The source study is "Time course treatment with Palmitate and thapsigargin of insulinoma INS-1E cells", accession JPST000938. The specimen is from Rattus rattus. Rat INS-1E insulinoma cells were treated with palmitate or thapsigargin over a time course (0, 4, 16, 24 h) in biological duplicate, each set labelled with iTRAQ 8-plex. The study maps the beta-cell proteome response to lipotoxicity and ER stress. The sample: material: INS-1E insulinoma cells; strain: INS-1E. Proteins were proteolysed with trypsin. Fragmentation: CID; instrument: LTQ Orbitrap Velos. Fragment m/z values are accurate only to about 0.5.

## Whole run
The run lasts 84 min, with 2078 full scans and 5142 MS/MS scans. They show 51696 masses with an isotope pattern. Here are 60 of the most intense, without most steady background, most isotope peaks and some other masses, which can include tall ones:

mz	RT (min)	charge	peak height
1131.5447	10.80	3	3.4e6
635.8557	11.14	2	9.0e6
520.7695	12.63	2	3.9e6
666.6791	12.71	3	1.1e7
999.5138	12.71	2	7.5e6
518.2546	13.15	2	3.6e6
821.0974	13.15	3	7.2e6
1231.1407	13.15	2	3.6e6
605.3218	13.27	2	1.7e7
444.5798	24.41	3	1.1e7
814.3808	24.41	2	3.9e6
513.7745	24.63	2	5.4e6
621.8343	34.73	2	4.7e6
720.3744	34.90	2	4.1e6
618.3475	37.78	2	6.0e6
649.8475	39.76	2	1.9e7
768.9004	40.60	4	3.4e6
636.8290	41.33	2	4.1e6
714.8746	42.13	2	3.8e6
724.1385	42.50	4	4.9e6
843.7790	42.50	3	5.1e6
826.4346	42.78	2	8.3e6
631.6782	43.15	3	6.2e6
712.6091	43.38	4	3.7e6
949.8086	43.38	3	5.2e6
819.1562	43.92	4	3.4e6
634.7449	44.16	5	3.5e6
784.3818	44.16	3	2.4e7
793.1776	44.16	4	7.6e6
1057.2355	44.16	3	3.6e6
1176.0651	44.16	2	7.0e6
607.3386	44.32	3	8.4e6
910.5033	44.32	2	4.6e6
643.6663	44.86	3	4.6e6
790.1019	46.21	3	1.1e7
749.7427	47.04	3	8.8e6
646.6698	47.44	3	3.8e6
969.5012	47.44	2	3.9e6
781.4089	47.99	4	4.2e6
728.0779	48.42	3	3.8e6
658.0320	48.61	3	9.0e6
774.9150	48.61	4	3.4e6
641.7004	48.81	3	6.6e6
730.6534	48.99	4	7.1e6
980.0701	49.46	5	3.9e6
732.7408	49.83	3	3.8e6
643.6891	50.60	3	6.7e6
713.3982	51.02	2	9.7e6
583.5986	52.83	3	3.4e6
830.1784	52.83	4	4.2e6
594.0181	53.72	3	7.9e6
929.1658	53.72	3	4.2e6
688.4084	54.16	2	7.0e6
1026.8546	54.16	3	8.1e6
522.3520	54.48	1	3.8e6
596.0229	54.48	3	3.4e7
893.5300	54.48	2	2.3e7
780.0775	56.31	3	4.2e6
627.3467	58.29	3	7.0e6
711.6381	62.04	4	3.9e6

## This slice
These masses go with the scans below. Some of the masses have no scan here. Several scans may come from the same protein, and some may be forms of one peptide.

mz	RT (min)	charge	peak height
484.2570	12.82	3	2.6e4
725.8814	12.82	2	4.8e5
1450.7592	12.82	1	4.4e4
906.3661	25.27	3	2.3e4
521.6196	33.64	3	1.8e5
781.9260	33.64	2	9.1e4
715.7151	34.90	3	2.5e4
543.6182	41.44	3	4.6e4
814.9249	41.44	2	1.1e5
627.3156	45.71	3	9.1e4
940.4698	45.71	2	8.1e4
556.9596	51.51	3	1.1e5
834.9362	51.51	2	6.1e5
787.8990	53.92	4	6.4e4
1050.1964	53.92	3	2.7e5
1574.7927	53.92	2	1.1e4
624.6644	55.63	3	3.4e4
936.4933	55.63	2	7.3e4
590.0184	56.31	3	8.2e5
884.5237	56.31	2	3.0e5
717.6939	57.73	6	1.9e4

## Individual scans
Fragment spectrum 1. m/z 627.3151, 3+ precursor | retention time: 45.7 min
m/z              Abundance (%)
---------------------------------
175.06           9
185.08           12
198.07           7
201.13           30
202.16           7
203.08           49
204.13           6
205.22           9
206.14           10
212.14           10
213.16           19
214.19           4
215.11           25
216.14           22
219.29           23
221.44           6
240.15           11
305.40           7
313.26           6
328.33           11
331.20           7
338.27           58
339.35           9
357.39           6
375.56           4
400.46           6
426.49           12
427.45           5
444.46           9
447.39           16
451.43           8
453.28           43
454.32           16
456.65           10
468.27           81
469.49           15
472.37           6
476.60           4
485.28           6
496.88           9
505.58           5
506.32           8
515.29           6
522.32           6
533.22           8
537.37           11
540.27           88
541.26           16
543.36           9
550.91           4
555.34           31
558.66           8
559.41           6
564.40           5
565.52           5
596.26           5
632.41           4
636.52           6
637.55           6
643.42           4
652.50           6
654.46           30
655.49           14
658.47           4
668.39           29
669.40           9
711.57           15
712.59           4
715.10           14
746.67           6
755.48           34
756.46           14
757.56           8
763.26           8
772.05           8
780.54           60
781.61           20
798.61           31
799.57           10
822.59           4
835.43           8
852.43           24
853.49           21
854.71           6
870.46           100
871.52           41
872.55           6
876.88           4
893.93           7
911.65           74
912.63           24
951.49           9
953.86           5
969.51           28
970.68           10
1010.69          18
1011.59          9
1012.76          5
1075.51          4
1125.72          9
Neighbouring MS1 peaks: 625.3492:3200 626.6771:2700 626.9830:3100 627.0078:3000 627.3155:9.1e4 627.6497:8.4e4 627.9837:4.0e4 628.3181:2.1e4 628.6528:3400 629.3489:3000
Fragment assignments:
175.06: y1
338.27: y2
453.28: y3
454.32: y3 13C
468.27: b1
485.28: y8^2+
496.88: b7-H2O^2+
522.32: y4-H2O
537.37: b2-H2O
540.27: y4
541.26: y4 13C
555.34: b2
636.52: b3-H2O
654.46: b3
655.49: b3 13C
668.39: y5
669.40: y5 13C
711.57: b4
712.59: b4 13C
755.48: y6
756.46: y6 13C
772.05: b12^2+
780.54: b5-H2O
781.61: b5-H2O 13C
798.61: b5
799.57: b5 13C
852.43: y7-H2O
870.46: y7
871.52: y7 13C
911.65: b6
912.63: b6 13C
951.49: y8-H2O
969.51: y8
970.68: y8 13C
1010.69: b7
1011.59: b7 13C
1125.72: b8
Candidate: [+304.2054]-YSVGSLVDSQSDYR 99%

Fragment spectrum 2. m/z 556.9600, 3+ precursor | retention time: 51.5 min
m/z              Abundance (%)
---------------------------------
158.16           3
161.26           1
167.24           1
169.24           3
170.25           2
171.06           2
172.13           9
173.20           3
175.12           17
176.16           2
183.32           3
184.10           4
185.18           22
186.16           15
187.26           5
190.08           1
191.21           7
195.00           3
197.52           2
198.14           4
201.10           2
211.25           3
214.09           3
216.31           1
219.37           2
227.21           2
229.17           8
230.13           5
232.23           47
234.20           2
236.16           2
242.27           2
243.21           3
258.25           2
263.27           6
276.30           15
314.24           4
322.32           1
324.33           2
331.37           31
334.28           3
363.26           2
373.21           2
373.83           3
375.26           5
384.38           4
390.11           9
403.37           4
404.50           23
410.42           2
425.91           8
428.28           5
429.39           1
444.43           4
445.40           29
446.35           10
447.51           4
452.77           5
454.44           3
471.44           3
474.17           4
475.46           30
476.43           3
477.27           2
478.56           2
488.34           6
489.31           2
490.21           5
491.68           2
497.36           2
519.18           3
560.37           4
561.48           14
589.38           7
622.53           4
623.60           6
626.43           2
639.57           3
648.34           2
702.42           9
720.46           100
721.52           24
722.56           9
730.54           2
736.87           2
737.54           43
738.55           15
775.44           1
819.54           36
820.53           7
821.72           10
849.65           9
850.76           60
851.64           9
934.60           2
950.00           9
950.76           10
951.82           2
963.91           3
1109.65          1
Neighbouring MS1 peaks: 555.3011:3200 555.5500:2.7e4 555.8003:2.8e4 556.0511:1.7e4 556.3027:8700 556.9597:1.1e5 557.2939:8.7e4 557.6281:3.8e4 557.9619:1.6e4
Fragment assignments:
175.12: y1
232.23: y2
331.37: y3
404.50: b1
445.40: y4
446.35: y4 13C
475.46: b2
476.43: b2 13C
560.37: y5
622.53: b3
702.42: y6-H2O
720.46: y6
721.52: y6 13C
737.54: b4
738.55: b4 13C
819.54: y7
820.53: y7 13C
850.76: b5
851.64: b5 13C
Candidate: [+304.2054]-VAFDIVC[+57.0215]DNVGR 99%

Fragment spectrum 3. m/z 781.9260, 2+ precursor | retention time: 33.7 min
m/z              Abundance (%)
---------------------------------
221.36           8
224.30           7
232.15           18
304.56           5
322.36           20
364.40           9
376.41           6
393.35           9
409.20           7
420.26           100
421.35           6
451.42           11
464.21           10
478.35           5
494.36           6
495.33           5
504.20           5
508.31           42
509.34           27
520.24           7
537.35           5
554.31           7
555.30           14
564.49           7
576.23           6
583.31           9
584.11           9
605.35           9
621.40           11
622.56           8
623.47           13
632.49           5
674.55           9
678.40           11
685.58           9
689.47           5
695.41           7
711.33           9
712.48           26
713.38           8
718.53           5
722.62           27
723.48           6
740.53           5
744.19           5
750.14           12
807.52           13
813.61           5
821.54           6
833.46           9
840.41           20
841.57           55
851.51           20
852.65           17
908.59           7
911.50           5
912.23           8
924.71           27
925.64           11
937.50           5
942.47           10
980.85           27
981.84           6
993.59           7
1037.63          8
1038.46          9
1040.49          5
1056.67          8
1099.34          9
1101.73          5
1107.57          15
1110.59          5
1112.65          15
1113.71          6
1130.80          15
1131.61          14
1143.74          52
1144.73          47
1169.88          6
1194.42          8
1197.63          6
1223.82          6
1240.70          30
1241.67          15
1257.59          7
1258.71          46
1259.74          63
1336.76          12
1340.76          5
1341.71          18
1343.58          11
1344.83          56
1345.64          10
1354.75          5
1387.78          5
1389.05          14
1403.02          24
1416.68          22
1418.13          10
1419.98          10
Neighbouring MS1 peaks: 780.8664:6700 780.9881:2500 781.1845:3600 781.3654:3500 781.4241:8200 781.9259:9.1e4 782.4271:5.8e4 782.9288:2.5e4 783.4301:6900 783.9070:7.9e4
Fragment assignments:
420.26: b1
421.35: b1 13C
451.42: y1
508.31: y2
555.30: a2
583.31: b2
621.40: y3
712.48: b3
713.38: b3 13C
722.62: y4
723.48: y4 13C
841.57: b4
851.51: y5
942.47: b5
980.85: y6
981.84: y6 13C
1037.63: b6-H2O
1112.65: b7
1113.71: b7 13C
1143.74: y7
1144.73: y7 13C
Candidate: [+304.2054]-DYEETIGK[+304.2054] 99%

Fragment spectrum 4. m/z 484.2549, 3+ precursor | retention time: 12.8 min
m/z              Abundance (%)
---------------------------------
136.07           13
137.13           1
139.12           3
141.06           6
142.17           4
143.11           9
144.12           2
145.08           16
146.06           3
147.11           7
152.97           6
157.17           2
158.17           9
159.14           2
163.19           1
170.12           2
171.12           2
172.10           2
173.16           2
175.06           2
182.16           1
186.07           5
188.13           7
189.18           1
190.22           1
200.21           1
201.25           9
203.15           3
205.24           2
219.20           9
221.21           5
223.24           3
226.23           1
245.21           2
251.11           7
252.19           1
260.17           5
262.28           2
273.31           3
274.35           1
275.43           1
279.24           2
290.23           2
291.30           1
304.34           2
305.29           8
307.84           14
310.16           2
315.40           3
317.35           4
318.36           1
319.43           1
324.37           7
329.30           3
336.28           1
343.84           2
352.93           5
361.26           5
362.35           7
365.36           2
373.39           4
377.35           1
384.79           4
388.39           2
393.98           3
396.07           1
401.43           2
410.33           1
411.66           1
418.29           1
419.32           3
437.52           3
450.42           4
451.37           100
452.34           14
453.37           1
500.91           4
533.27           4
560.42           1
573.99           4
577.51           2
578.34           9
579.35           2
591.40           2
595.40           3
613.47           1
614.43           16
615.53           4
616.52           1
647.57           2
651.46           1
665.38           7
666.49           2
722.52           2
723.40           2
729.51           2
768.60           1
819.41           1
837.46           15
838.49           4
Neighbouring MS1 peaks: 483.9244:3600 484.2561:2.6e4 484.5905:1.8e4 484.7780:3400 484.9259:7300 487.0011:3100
Fragment assignments:
136.07: imm Y
307.84: y2^2+
362.35: b1
451.37: y1
452.34: y1 13C
578.34: b3
579.35: b3 13C
614.43: y2
615.53: y2 13C
665.38: b4
666.49: b4 13C
722.52: b5
729.51: y3
837.46: b6
838.49: b6 13C
Candidate: [+304.2054]-GDTSGDYK[+304.2054] 90%

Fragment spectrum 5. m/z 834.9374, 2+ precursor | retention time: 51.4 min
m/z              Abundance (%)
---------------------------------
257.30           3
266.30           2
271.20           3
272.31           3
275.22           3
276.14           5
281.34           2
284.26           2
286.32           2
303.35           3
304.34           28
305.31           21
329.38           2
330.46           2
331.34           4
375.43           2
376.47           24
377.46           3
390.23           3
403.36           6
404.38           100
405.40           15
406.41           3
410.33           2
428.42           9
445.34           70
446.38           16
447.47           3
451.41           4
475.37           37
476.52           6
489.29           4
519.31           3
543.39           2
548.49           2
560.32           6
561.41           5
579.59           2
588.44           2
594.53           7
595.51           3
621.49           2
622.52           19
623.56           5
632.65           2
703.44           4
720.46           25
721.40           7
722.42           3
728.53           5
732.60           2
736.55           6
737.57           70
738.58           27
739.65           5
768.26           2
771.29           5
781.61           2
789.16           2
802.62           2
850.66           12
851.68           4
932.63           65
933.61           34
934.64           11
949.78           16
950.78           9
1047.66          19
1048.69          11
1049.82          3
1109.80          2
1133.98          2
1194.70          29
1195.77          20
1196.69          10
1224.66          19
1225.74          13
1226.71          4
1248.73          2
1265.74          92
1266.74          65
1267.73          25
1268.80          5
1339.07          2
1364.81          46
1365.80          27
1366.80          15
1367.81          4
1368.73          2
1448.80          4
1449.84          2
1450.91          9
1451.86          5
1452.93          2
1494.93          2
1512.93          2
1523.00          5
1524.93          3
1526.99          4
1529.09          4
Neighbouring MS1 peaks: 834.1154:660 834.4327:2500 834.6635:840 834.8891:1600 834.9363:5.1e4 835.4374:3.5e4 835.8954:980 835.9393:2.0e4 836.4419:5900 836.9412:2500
The same neutral mass as scan 2, at another charge and at about the same time. Shared peaks include that scan's b2, b3, b4, b5, y3, y4, y5 and y6.
Fragment assignments:
331.34: y3
376.47: a1
404.38: b1
405.40: b1 13C
410.33: y7^2+
428.42: y4-NH3
445.34: y4
446.38: y4 13C
475.37: b2
476.52: b2 13C
543.39: y5-NH3
560.32: y5
594.53: a3
622.52: b3
623.56: b3 13C
703.44: y6-NH3
720.46: y6
721.40: y6 13C
737.57: b4
738.58: b4 13C
850.66: b5
851.68: b5 13C
932.63: y8
933.61: y8 13C
949.78: b6
950.78: b6 13C
1047.66: y9
1048.69: y9 13C
1109.80: b7
1194.70: y10
1195.77: y10 13C
1224.66: b8
1225.74: b8 13C
1248.73: y11-NH3
1265.74: y11
1266.74: y11 13C
1494.93: b11
Candidate: [+304.2054]-VAFDIVC[+57.0215]DNVGR 99%

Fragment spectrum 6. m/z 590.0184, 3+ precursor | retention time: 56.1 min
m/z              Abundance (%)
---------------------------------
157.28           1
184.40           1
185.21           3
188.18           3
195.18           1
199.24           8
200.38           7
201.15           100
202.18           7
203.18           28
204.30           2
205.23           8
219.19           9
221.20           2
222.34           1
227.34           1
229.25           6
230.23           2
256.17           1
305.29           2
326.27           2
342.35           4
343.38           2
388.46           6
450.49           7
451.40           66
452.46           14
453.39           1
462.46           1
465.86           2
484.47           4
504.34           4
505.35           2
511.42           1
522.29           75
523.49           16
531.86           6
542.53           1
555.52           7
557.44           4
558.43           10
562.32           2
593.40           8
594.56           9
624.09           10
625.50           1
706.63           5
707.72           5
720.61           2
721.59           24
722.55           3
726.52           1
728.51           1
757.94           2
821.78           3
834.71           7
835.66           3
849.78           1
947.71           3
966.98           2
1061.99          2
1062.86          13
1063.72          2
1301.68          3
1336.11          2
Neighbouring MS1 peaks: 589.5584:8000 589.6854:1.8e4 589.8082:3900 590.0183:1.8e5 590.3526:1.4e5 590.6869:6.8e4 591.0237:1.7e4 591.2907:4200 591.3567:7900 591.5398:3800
Fragment assignments:
451.40: y1
452.46: y1 13C
522.29: y2
523.49: y2 13C
531.86: b7^2+
558.43: b3
593.40: y3
624.09: b9^2+
706.63: y4
721.59: b4
722.55: b4 13C
821.78: y5
834.71: b5
835.66: b5 13C
947.71: b6
1062.86: b7
1063.72: b7 13C
Candidate: [+304.2054]-D[-18.0106]GVYILDLAAK[+304.2054] 90%

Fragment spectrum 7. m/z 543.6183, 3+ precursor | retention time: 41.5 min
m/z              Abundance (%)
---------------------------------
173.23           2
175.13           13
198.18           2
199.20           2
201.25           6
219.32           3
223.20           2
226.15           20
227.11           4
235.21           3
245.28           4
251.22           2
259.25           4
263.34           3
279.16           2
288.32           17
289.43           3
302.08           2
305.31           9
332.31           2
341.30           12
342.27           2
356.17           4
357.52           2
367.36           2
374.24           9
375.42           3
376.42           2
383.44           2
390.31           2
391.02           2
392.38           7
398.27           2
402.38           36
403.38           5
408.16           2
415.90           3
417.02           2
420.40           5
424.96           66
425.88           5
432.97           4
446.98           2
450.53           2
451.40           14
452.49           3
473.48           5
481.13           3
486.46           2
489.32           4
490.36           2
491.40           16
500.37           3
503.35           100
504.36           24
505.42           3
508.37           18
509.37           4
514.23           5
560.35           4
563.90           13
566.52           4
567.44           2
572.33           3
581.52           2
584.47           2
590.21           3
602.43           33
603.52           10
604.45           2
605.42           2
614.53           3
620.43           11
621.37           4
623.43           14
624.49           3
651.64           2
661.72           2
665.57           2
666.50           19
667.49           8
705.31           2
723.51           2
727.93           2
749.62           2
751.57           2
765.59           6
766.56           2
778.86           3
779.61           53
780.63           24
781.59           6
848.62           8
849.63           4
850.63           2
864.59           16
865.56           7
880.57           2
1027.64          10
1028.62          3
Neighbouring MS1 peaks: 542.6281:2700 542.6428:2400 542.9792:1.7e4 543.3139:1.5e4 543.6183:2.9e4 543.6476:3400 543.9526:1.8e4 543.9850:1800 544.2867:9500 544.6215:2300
Fragment assignments:
175.13: y1
288.32: y2
383.44: y6^2+
392.38: b1
402.38: y3
403.38: y3 13C
491.40: b2
503.35: y4
504.36: y4 13C
563.90: b7^2+
602.43: y5
603.52: y5 13C
620.43: b3
621.37: b3 13C
749.62: b4
765.59: y6
766.56: y6 13C
864.59: b5
865.56: b5 13C
880.57: y7
1027.64: b6
1028.62: b6 13C
Candidate: [+304.2054]-SVEEDYVTNIR 99%

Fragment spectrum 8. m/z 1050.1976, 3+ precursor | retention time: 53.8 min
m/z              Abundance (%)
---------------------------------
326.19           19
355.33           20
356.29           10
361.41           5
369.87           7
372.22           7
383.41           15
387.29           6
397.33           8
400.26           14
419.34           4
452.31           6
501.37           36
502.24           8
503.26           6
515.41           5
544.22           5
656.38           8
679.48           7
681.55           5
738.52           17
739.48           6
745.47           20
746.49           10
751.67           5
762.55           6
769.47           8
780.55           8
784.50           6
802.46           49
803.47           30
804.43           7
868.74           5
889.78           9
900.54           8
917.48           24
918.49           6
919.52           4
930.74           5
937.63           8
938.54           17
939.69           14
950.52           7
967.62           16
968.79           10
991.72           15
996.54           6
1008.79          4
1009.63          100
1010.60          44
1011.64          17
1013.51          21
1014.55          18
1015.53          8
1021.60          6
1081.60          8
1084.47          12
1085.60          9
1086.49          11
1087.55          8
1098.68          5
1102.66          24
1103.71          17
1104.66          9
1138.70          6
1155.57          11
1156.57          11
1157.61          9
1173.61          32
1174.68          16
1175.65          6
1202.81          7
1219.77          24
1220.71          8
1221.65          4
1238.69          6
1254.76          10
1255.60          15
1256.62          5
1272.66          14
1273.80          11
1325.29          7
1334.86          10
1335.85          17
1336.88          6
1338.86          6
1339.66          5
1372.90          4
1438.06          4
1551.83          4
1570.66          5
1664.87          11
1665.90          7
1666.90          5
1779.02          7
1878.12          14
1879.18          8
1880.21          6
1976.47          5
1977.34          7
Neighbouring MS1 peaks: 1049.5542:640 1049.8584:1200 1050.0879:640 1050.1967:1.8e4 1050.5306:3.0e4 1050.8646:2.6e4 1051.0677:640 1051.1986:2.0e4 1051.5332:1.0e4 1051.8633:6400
Fragment assignments:
387.29: y3-NH3
419.34: b1
501.37: y4
502.24: y4 13C
679.48: b3
745.47: y6
746.49: y6 13C
762.55: b4-H2O
780.55: b4
784.50: y7-H2O
802.46: y7
803.47: y7 13C
889.78: b14^2+
900.54: y8-NH3
917.48: y8
918.49: y8 13C
938.54: b6
1009.63: b7
1010.60: b7 13C
1013.51: y9-H2O
1084.47: y10-H2O
1085.60: y10-H2O 13C
1102.66: y10
1103.71: y10 13C
1155.57: y11-H2O
1173.61: y11
1174.68: y11 13C
1219.77: b9
1220.71: b9 13C
1254.76: y12-H2O
1255.60: y12-NH3
1256.62: y12-NH3 13C
1272.66: y12
1273.80: y12 13C
1334.86: b10
1551.83: b12
1664.87: b13
1665.90: b13 13C
Candidate: [+304.2054]-NM[+15.9949]ITGTAPLDGC[+57.0215]ILVVAANDGPM[+15.9949]PQTR 99%

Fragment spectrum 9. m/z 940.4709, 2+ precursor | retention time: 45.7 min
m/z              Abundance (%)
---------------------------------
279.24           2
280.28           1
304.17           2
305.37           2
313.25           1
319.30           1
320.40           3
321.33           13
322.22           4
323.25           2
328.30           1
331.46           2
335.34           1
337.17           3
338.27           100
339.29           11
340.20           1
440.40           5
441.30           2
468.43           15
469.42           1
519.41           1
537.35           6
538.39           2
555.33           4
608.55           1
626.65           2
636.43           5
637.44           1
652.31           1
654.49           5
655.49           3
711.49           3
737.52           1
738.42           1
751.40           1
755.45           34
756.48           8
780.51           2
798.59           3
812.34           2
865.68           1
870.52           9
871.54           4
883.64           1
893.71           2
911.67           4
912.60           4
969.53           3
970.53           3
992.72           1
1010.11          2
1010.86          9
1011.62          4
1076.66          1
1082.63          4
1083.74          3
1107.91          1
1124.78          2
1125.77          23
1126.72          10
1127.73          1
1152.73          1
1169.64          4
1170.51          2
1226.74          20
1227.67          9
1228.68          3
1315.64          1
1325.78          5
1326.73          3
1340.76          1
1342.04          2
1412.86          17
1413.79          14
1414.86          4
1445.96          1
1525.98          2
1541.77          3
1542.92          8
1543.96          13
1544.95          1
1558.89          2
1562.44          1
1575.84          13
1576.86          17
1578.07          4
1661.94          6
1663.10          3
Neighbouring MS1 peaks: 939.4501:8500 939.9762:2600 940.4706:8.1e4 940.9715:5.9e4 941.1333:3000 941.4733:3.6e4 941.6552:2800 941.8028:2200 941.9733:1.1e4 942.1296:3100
Same neutral mass as scan 1, in a different charge state and at about the same time. Shared peaks include that scan's b5, b6, b7, b8, y2, y6, y7 and y8.
Fragment assignments:
320.40: y2-H2O
321.33: y2-NH3
338.27: y2
440.40: a1
468.43: b1
469.42: b1 13C
537.35: b2-H2O
538.39: b2-H2O 13C
555.33: b2
636.43: b3-H2O
637.44: b3-H2O 13C
654.49: b3
655.49: b3 13C
711.49: b4
755.45: y6
756.48: y6 13C
780.51: b5-H2O
798.59: b5
870.52: y7
871.54: y7 13C
893.71: b6-H2O
911.67: b6
969.53: y8
1010.86: b7
1082.63: y9
1083.74: y9 13C
1125.77: b8
1126.72: b8 13C
1169.64: y10
1170.51: y10 13C
1226.74: y11
1227.67: y11 13C
1325.78: y12
1326.73: y12 13C
1412.86: y13
1413.79: y13 13C
1542.92: b12
Candidate: [+304.2054]-YSVGSLVDSQSDYR 99%

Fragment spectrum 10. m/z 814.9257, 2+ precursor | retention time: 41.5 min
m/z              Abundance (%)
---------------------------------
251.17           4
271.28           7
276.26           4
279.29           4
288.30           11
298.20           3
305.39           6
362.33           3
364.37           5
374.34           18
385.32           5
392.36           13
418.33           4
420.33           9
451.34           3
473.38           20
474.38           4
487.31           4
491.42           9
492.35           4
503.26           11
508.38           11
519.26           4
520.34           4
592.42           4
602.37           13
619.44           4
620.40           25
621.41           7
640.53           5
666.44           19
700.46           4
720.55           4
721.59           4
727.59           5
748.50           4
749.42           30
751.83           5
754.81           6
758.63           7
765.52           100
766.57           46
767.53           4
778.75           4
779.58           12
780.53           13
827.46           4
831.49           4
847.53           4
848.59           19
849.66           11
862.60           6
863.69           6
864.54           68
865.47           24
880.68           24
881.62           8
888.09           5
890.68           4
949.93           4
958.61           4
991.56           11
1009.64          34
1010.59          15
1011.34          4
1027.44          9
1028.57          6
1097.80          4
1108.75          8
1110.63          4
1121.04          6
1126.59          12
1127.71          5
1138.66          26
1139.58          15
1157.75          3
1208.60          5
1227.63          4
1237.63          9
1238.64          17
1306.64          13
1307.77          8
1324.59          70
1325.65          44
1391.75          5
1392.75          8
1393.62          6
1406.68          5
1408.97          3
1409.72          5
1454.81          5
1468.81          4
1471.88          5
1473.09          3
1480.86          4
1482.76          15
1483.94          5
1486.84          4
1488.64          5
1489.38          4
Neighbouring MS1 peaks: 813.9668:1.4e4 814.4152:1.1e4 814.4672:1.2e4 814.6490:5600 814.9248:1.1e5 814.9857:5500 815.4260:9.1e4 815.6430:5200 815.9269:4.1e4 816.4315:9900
The same neutral mass as scan 7, in a different charge state and at about the same time. The peaks in common include that scan's b3, b4, b5, b6, y2, y4, y6 and y7.
Fragment assignments:
271.28: y2-NH3
288.30: y2
364.37: a1
374.34: y6-H2O^2+
385.32: y3-NH3
392.36: b1
473.38: b2-H2O
474.38: b2-H2O 13C
491.42: b2
503.26: y4
592.42: a3
602.37: y5 or b3-H2O
620.40: b3
621.41: b3 13C
748.50: y6-NH3
749.42: b4
765.52: y6
766.57: y6 13C
862.60: y7-H2O
864.54: b5
865.47: b5 13C
880.68: y7
881.62: y7 13C
991.56: y8-H2O
1009.64: y8
1010.59: y8 13C
1027.44: b6
1028.57: b6 13C
1108.75: b7-H2O
1126.59: b7
1127.71: b7 13C
1138.66: y9
1139.58: y9 13C
1227.63: b8
1237.63: y10
1454.81: b10
Candidate: [+304.2054]-SVEEDYVTNIR 99%

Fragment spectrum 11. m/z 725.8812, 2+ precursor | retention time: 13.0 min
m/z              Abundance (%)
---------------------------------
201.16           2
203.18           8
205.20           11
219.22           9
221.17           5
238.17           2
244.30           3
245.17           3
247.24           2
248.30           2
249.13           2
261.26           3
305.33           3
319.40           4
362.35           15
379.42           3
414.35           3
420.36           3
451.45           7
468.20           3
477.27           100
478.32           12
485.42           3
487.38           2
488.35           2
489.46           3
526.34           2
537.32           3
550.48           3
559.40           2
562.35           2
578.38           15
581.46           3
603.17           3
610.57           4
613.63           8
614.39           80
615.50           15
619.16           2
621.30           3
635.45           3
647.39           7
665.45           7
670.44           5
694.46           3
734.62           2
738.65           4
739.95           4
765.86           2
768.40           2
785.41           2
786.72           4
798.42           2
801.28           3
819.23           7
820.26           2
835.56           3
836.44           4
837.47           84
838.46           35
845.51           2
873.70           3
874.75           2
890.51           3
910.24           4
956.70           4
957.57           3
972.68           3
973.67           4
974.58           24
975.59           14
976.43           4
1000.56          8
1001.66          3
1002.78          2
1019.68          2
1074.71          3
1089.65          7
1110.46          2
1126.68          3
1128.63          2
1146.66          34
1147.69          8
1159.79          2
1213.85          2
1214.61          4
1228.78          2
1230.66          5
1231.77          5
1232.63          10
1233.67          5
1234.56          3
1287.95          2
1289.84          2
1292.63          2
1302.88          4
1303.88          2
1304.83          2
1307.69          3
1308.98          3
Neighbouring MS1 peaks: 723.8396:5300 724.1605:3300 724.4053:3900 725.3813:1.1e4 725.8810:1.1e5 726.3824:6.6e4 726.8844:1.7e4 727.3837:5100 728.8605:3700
Same neutral mass as scan 4, at another charge and at about the same time. Shared peaks include that scan's b1, b3, b4, b6, y1 and y2.
Fragment assignments:
362.35: b1
451.45: y1
477.27: b2
478.32: b2 13C
550.48: a3
578.38: b3
614.39: y2
615.50: y2 13C
647.39: b4-H2O
665.45: b4
694.46: a5
837.47: b6
838.46: b6 13C
974.58: y6
975.59: y6 13C
1000.56: b7
1001.66: b7 13C
1089.65: y7
Candidate: [+304.2054]-GDTSGDYK[+304.2054] 99%

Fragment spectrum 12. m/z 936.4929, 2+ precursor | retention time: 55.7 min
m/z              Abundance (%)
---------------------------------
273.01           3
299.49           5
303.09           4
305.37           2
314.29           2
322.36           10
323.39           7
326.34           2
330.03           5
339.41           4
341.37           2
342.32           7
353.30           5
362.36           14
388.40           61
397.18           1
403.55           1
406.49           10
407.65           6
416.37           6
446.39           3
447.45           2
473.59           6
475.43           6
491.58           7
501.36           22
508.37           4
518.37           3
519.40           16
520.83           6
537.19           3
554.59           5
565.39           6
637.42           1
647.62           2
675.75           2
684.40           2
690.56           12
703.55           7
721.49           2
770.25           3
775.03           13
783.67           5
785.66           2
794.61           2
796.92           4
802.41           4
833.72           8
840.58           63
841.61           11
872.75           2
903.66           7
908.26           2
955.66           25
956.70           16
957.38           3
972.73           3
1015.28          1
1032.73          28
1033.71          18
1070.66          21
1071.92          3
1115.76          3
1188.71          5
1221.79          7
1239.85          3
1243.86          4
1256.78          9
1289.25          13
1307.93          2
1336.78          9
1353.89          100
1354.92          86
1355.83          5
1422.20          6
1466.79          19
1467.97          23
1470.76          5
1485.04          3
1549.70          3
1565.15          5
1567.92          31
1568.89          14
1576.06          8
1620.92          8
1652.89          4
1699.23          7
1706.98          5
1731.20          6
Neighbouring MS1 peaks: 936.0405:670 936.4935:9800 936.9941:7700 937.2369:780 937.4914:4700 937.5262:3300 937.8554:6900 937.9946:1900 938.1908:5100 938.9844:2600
Fragment assignments:
406.49: b1
491.58: a2
501.36: b2-H2O
519.40: b2
565.39: y4
703.55: b4
785.66: b5-NH3
840.58: y6
841.61: y6 13C
955.66: y7
956.70: y7 13C
1032.73: b7
1033.71: b7 13C
1070.66: y8
1256.78: y10
1307.93: b9
1336.78: y11-NH3
1353.89: y11
1354.92: y11 13C
1466.79: y12
1567.92: b11-NH3
1568.89: b11-NH3 13C
Candidate: [+304.2054]-TIPSVDDFQNYLR 99%

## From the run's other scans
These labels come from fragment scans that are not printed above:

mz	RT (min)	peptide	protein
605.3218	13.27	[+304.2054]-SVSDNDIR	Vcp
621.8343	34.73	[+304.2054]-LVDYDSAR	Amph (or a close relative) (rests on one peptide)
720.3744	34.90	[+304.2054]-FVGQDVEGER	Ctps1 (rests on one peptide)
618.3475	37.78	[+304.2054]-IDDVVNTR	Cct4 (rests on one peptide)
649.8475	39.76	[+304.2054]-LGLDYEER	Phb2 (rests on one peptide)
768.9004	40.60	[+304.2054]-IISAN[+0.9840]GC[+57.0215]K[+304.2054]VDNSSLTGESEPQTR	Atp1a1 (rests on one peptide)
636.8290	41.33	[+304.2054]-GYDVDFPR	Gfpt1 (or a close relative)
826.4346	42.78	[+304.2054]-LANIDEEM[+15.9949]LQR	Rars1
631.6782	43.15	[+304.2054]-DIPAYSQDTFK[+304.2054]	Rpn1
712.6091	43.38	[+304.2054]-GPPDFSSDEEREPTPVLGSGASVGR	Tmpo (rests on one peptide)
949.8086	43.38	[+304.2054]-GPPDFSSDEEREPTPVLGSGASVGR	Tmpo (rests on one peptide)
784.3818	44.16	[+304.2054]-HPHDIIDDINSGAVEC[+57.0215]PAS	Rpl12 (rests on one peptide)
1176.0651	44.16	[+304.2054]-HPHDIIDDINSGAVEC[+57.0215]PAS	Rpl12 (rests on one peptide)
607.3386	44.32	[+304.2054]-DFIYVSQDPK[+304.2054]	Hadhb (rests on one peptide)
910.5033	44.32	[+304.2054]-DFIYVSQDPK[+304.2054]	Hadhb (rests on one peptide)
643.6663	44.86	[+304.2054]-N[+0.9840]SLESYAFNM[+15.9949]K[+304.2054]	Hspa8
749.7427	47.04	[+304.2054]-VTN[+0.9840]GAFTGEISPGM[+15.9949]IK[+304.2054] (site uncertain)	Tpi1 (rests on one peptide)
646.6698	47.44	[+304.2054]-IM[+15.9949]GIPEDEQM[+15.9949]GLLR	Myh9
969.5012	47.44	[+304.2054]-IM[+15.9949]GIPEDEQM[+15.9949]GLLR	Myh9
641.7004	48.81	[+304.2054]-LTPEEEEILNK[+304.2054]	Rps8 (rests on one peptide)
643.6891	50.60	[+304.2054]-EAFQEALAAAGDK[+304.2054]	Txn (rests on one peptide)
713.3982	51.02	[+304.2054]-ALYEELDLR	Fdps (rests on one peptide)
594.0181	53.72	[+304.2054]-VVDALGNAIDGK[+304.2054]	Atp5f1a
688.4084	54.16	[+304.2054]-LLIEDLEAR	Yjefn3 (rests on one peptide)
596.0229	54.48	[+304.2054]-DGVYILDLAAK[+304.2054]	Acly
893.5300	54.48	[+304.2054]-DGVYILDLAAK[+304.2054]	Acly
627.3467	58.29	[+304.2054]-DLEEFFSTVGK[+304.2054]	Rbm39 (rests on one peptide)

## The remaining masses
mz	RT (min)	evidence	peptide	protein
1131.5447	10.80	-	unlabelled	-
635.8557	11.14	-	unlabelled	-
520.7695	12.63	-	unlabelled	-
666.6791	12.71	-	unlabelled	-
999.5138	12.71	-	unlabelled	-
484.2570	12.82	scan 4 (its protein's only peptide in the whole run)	[+304.2054]-GDTSGDYK[+304.2054]	Anxa5 (rests on one peptide)
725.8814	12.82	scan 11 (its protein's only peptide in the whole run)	[+304.2054]-GDTSGDYK[+304.2054]	Anxa5 (rests on one peptide)
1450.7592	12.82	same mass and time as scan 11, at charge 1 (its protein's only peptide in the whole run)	[+304.2054]-GDTSGDYK[+304.2054]	Anxa5 (rests on one peptide)
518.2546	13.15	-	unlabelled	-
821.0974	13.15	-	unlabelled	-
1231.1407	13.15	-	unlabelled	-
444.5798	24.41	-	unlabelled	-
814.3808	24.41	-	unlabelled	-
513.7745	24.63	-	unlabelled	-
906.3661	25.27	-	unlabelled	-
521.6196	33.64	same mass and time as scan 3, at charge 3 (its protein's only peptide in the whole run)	[+304.2054]-DYEETIGK[+304.2054]	Aldh7a1 (rests on one peptide)
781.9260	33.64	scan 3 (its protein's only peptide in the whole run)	[+304.2054]-DYEETIGK[+304.2054]	Aldh7a1 (rests on one peptide)
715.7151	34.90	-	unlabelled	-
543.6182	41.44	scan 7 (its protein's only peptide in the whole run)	[+304.2054]-SVEEDYVTNIR	Dnajb14 (rests on one peptide)
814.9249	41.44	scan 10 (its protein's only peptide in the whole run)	[+304.2054]-SVEEDYVTNIR	Dnajb14 (rests on one peptide)
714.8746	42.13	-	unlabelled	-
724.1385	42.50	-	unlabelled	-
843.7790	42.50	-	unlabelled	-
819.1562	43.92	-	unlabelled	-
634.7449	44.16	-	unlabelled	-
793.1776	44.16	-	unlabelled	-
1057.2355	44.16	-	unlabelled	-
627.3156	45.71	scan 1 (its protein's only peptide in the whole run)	[+304.2054]-YSVGSLVDSQSDYR	Ppfia2 (rests on one peptide)
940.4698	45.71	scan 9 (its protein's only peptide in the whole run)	[+304.2054]-YSVGSLVDSQSDYR	Ppfia2 (rests on one peptide)
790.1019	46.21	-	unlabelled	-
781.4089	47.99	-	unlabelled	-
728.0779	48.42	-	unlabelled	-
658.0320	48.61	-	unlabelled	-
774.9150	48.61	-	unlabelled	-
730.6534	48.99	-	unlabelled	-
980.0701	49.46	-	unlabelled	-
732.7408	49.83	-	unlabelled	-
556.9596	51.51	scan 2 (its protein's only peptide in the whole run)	[+304.2054]-VAFDIVC[+57.0215]DNVGR	Fadd (rests on one peptide)
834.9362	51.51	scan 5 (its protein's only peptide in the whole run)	[+304.2054]-VAFDIVC[+57.0215]DNVGR	Fadd (rests on one peptide)
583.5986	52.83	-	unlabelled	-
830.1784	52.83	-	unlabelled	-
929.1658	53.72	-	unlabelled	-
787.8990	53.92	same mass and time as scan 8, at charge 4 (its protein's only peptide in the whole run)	[+304.2054]-NM[+15.9949]ITGTAPLDGC[+57.0215]ILVVAANDGPM[+15.9949]PQTR	Tufm (rests on one peptide)
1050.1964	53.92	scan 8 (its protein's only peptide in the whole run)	[+304.2054]-NM[+15.9949]ITGTAPLDGC[+57.0215]ILVVAANDGPM[+15.9949]PQTR	Tufm (rests on one peptide)
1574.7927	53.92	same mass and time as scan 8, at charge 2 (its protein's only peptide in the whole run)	[+304.2054]-NM[+15.9949]ITGTAPLDGC[+57.0215]ILVVAANDGPM[+15.9949]PQTR	Tufm (rests on one peptide)
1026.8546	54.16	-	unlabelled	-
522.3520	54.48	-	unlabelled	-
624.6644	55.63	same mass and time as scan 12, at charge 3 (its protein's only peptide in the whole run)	[+304.2054]-TIPSVDDFQNYLR	Rin2 (rests on one peptide)
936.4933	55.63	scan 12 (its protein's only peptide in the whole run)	[+304.2054]-TIPSVDDFQNYLR	Rin2 (rests on one peptide)
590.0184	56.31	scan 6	[+304.2054]-D[-18.0106]GVYILDLAAK[+304.2054]	Acly
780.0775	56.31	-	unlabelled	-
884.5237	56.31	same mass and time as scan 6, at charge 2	[+304.2054]-D[-18.0106]GVYILDLAAK[+304.2054]	Acly
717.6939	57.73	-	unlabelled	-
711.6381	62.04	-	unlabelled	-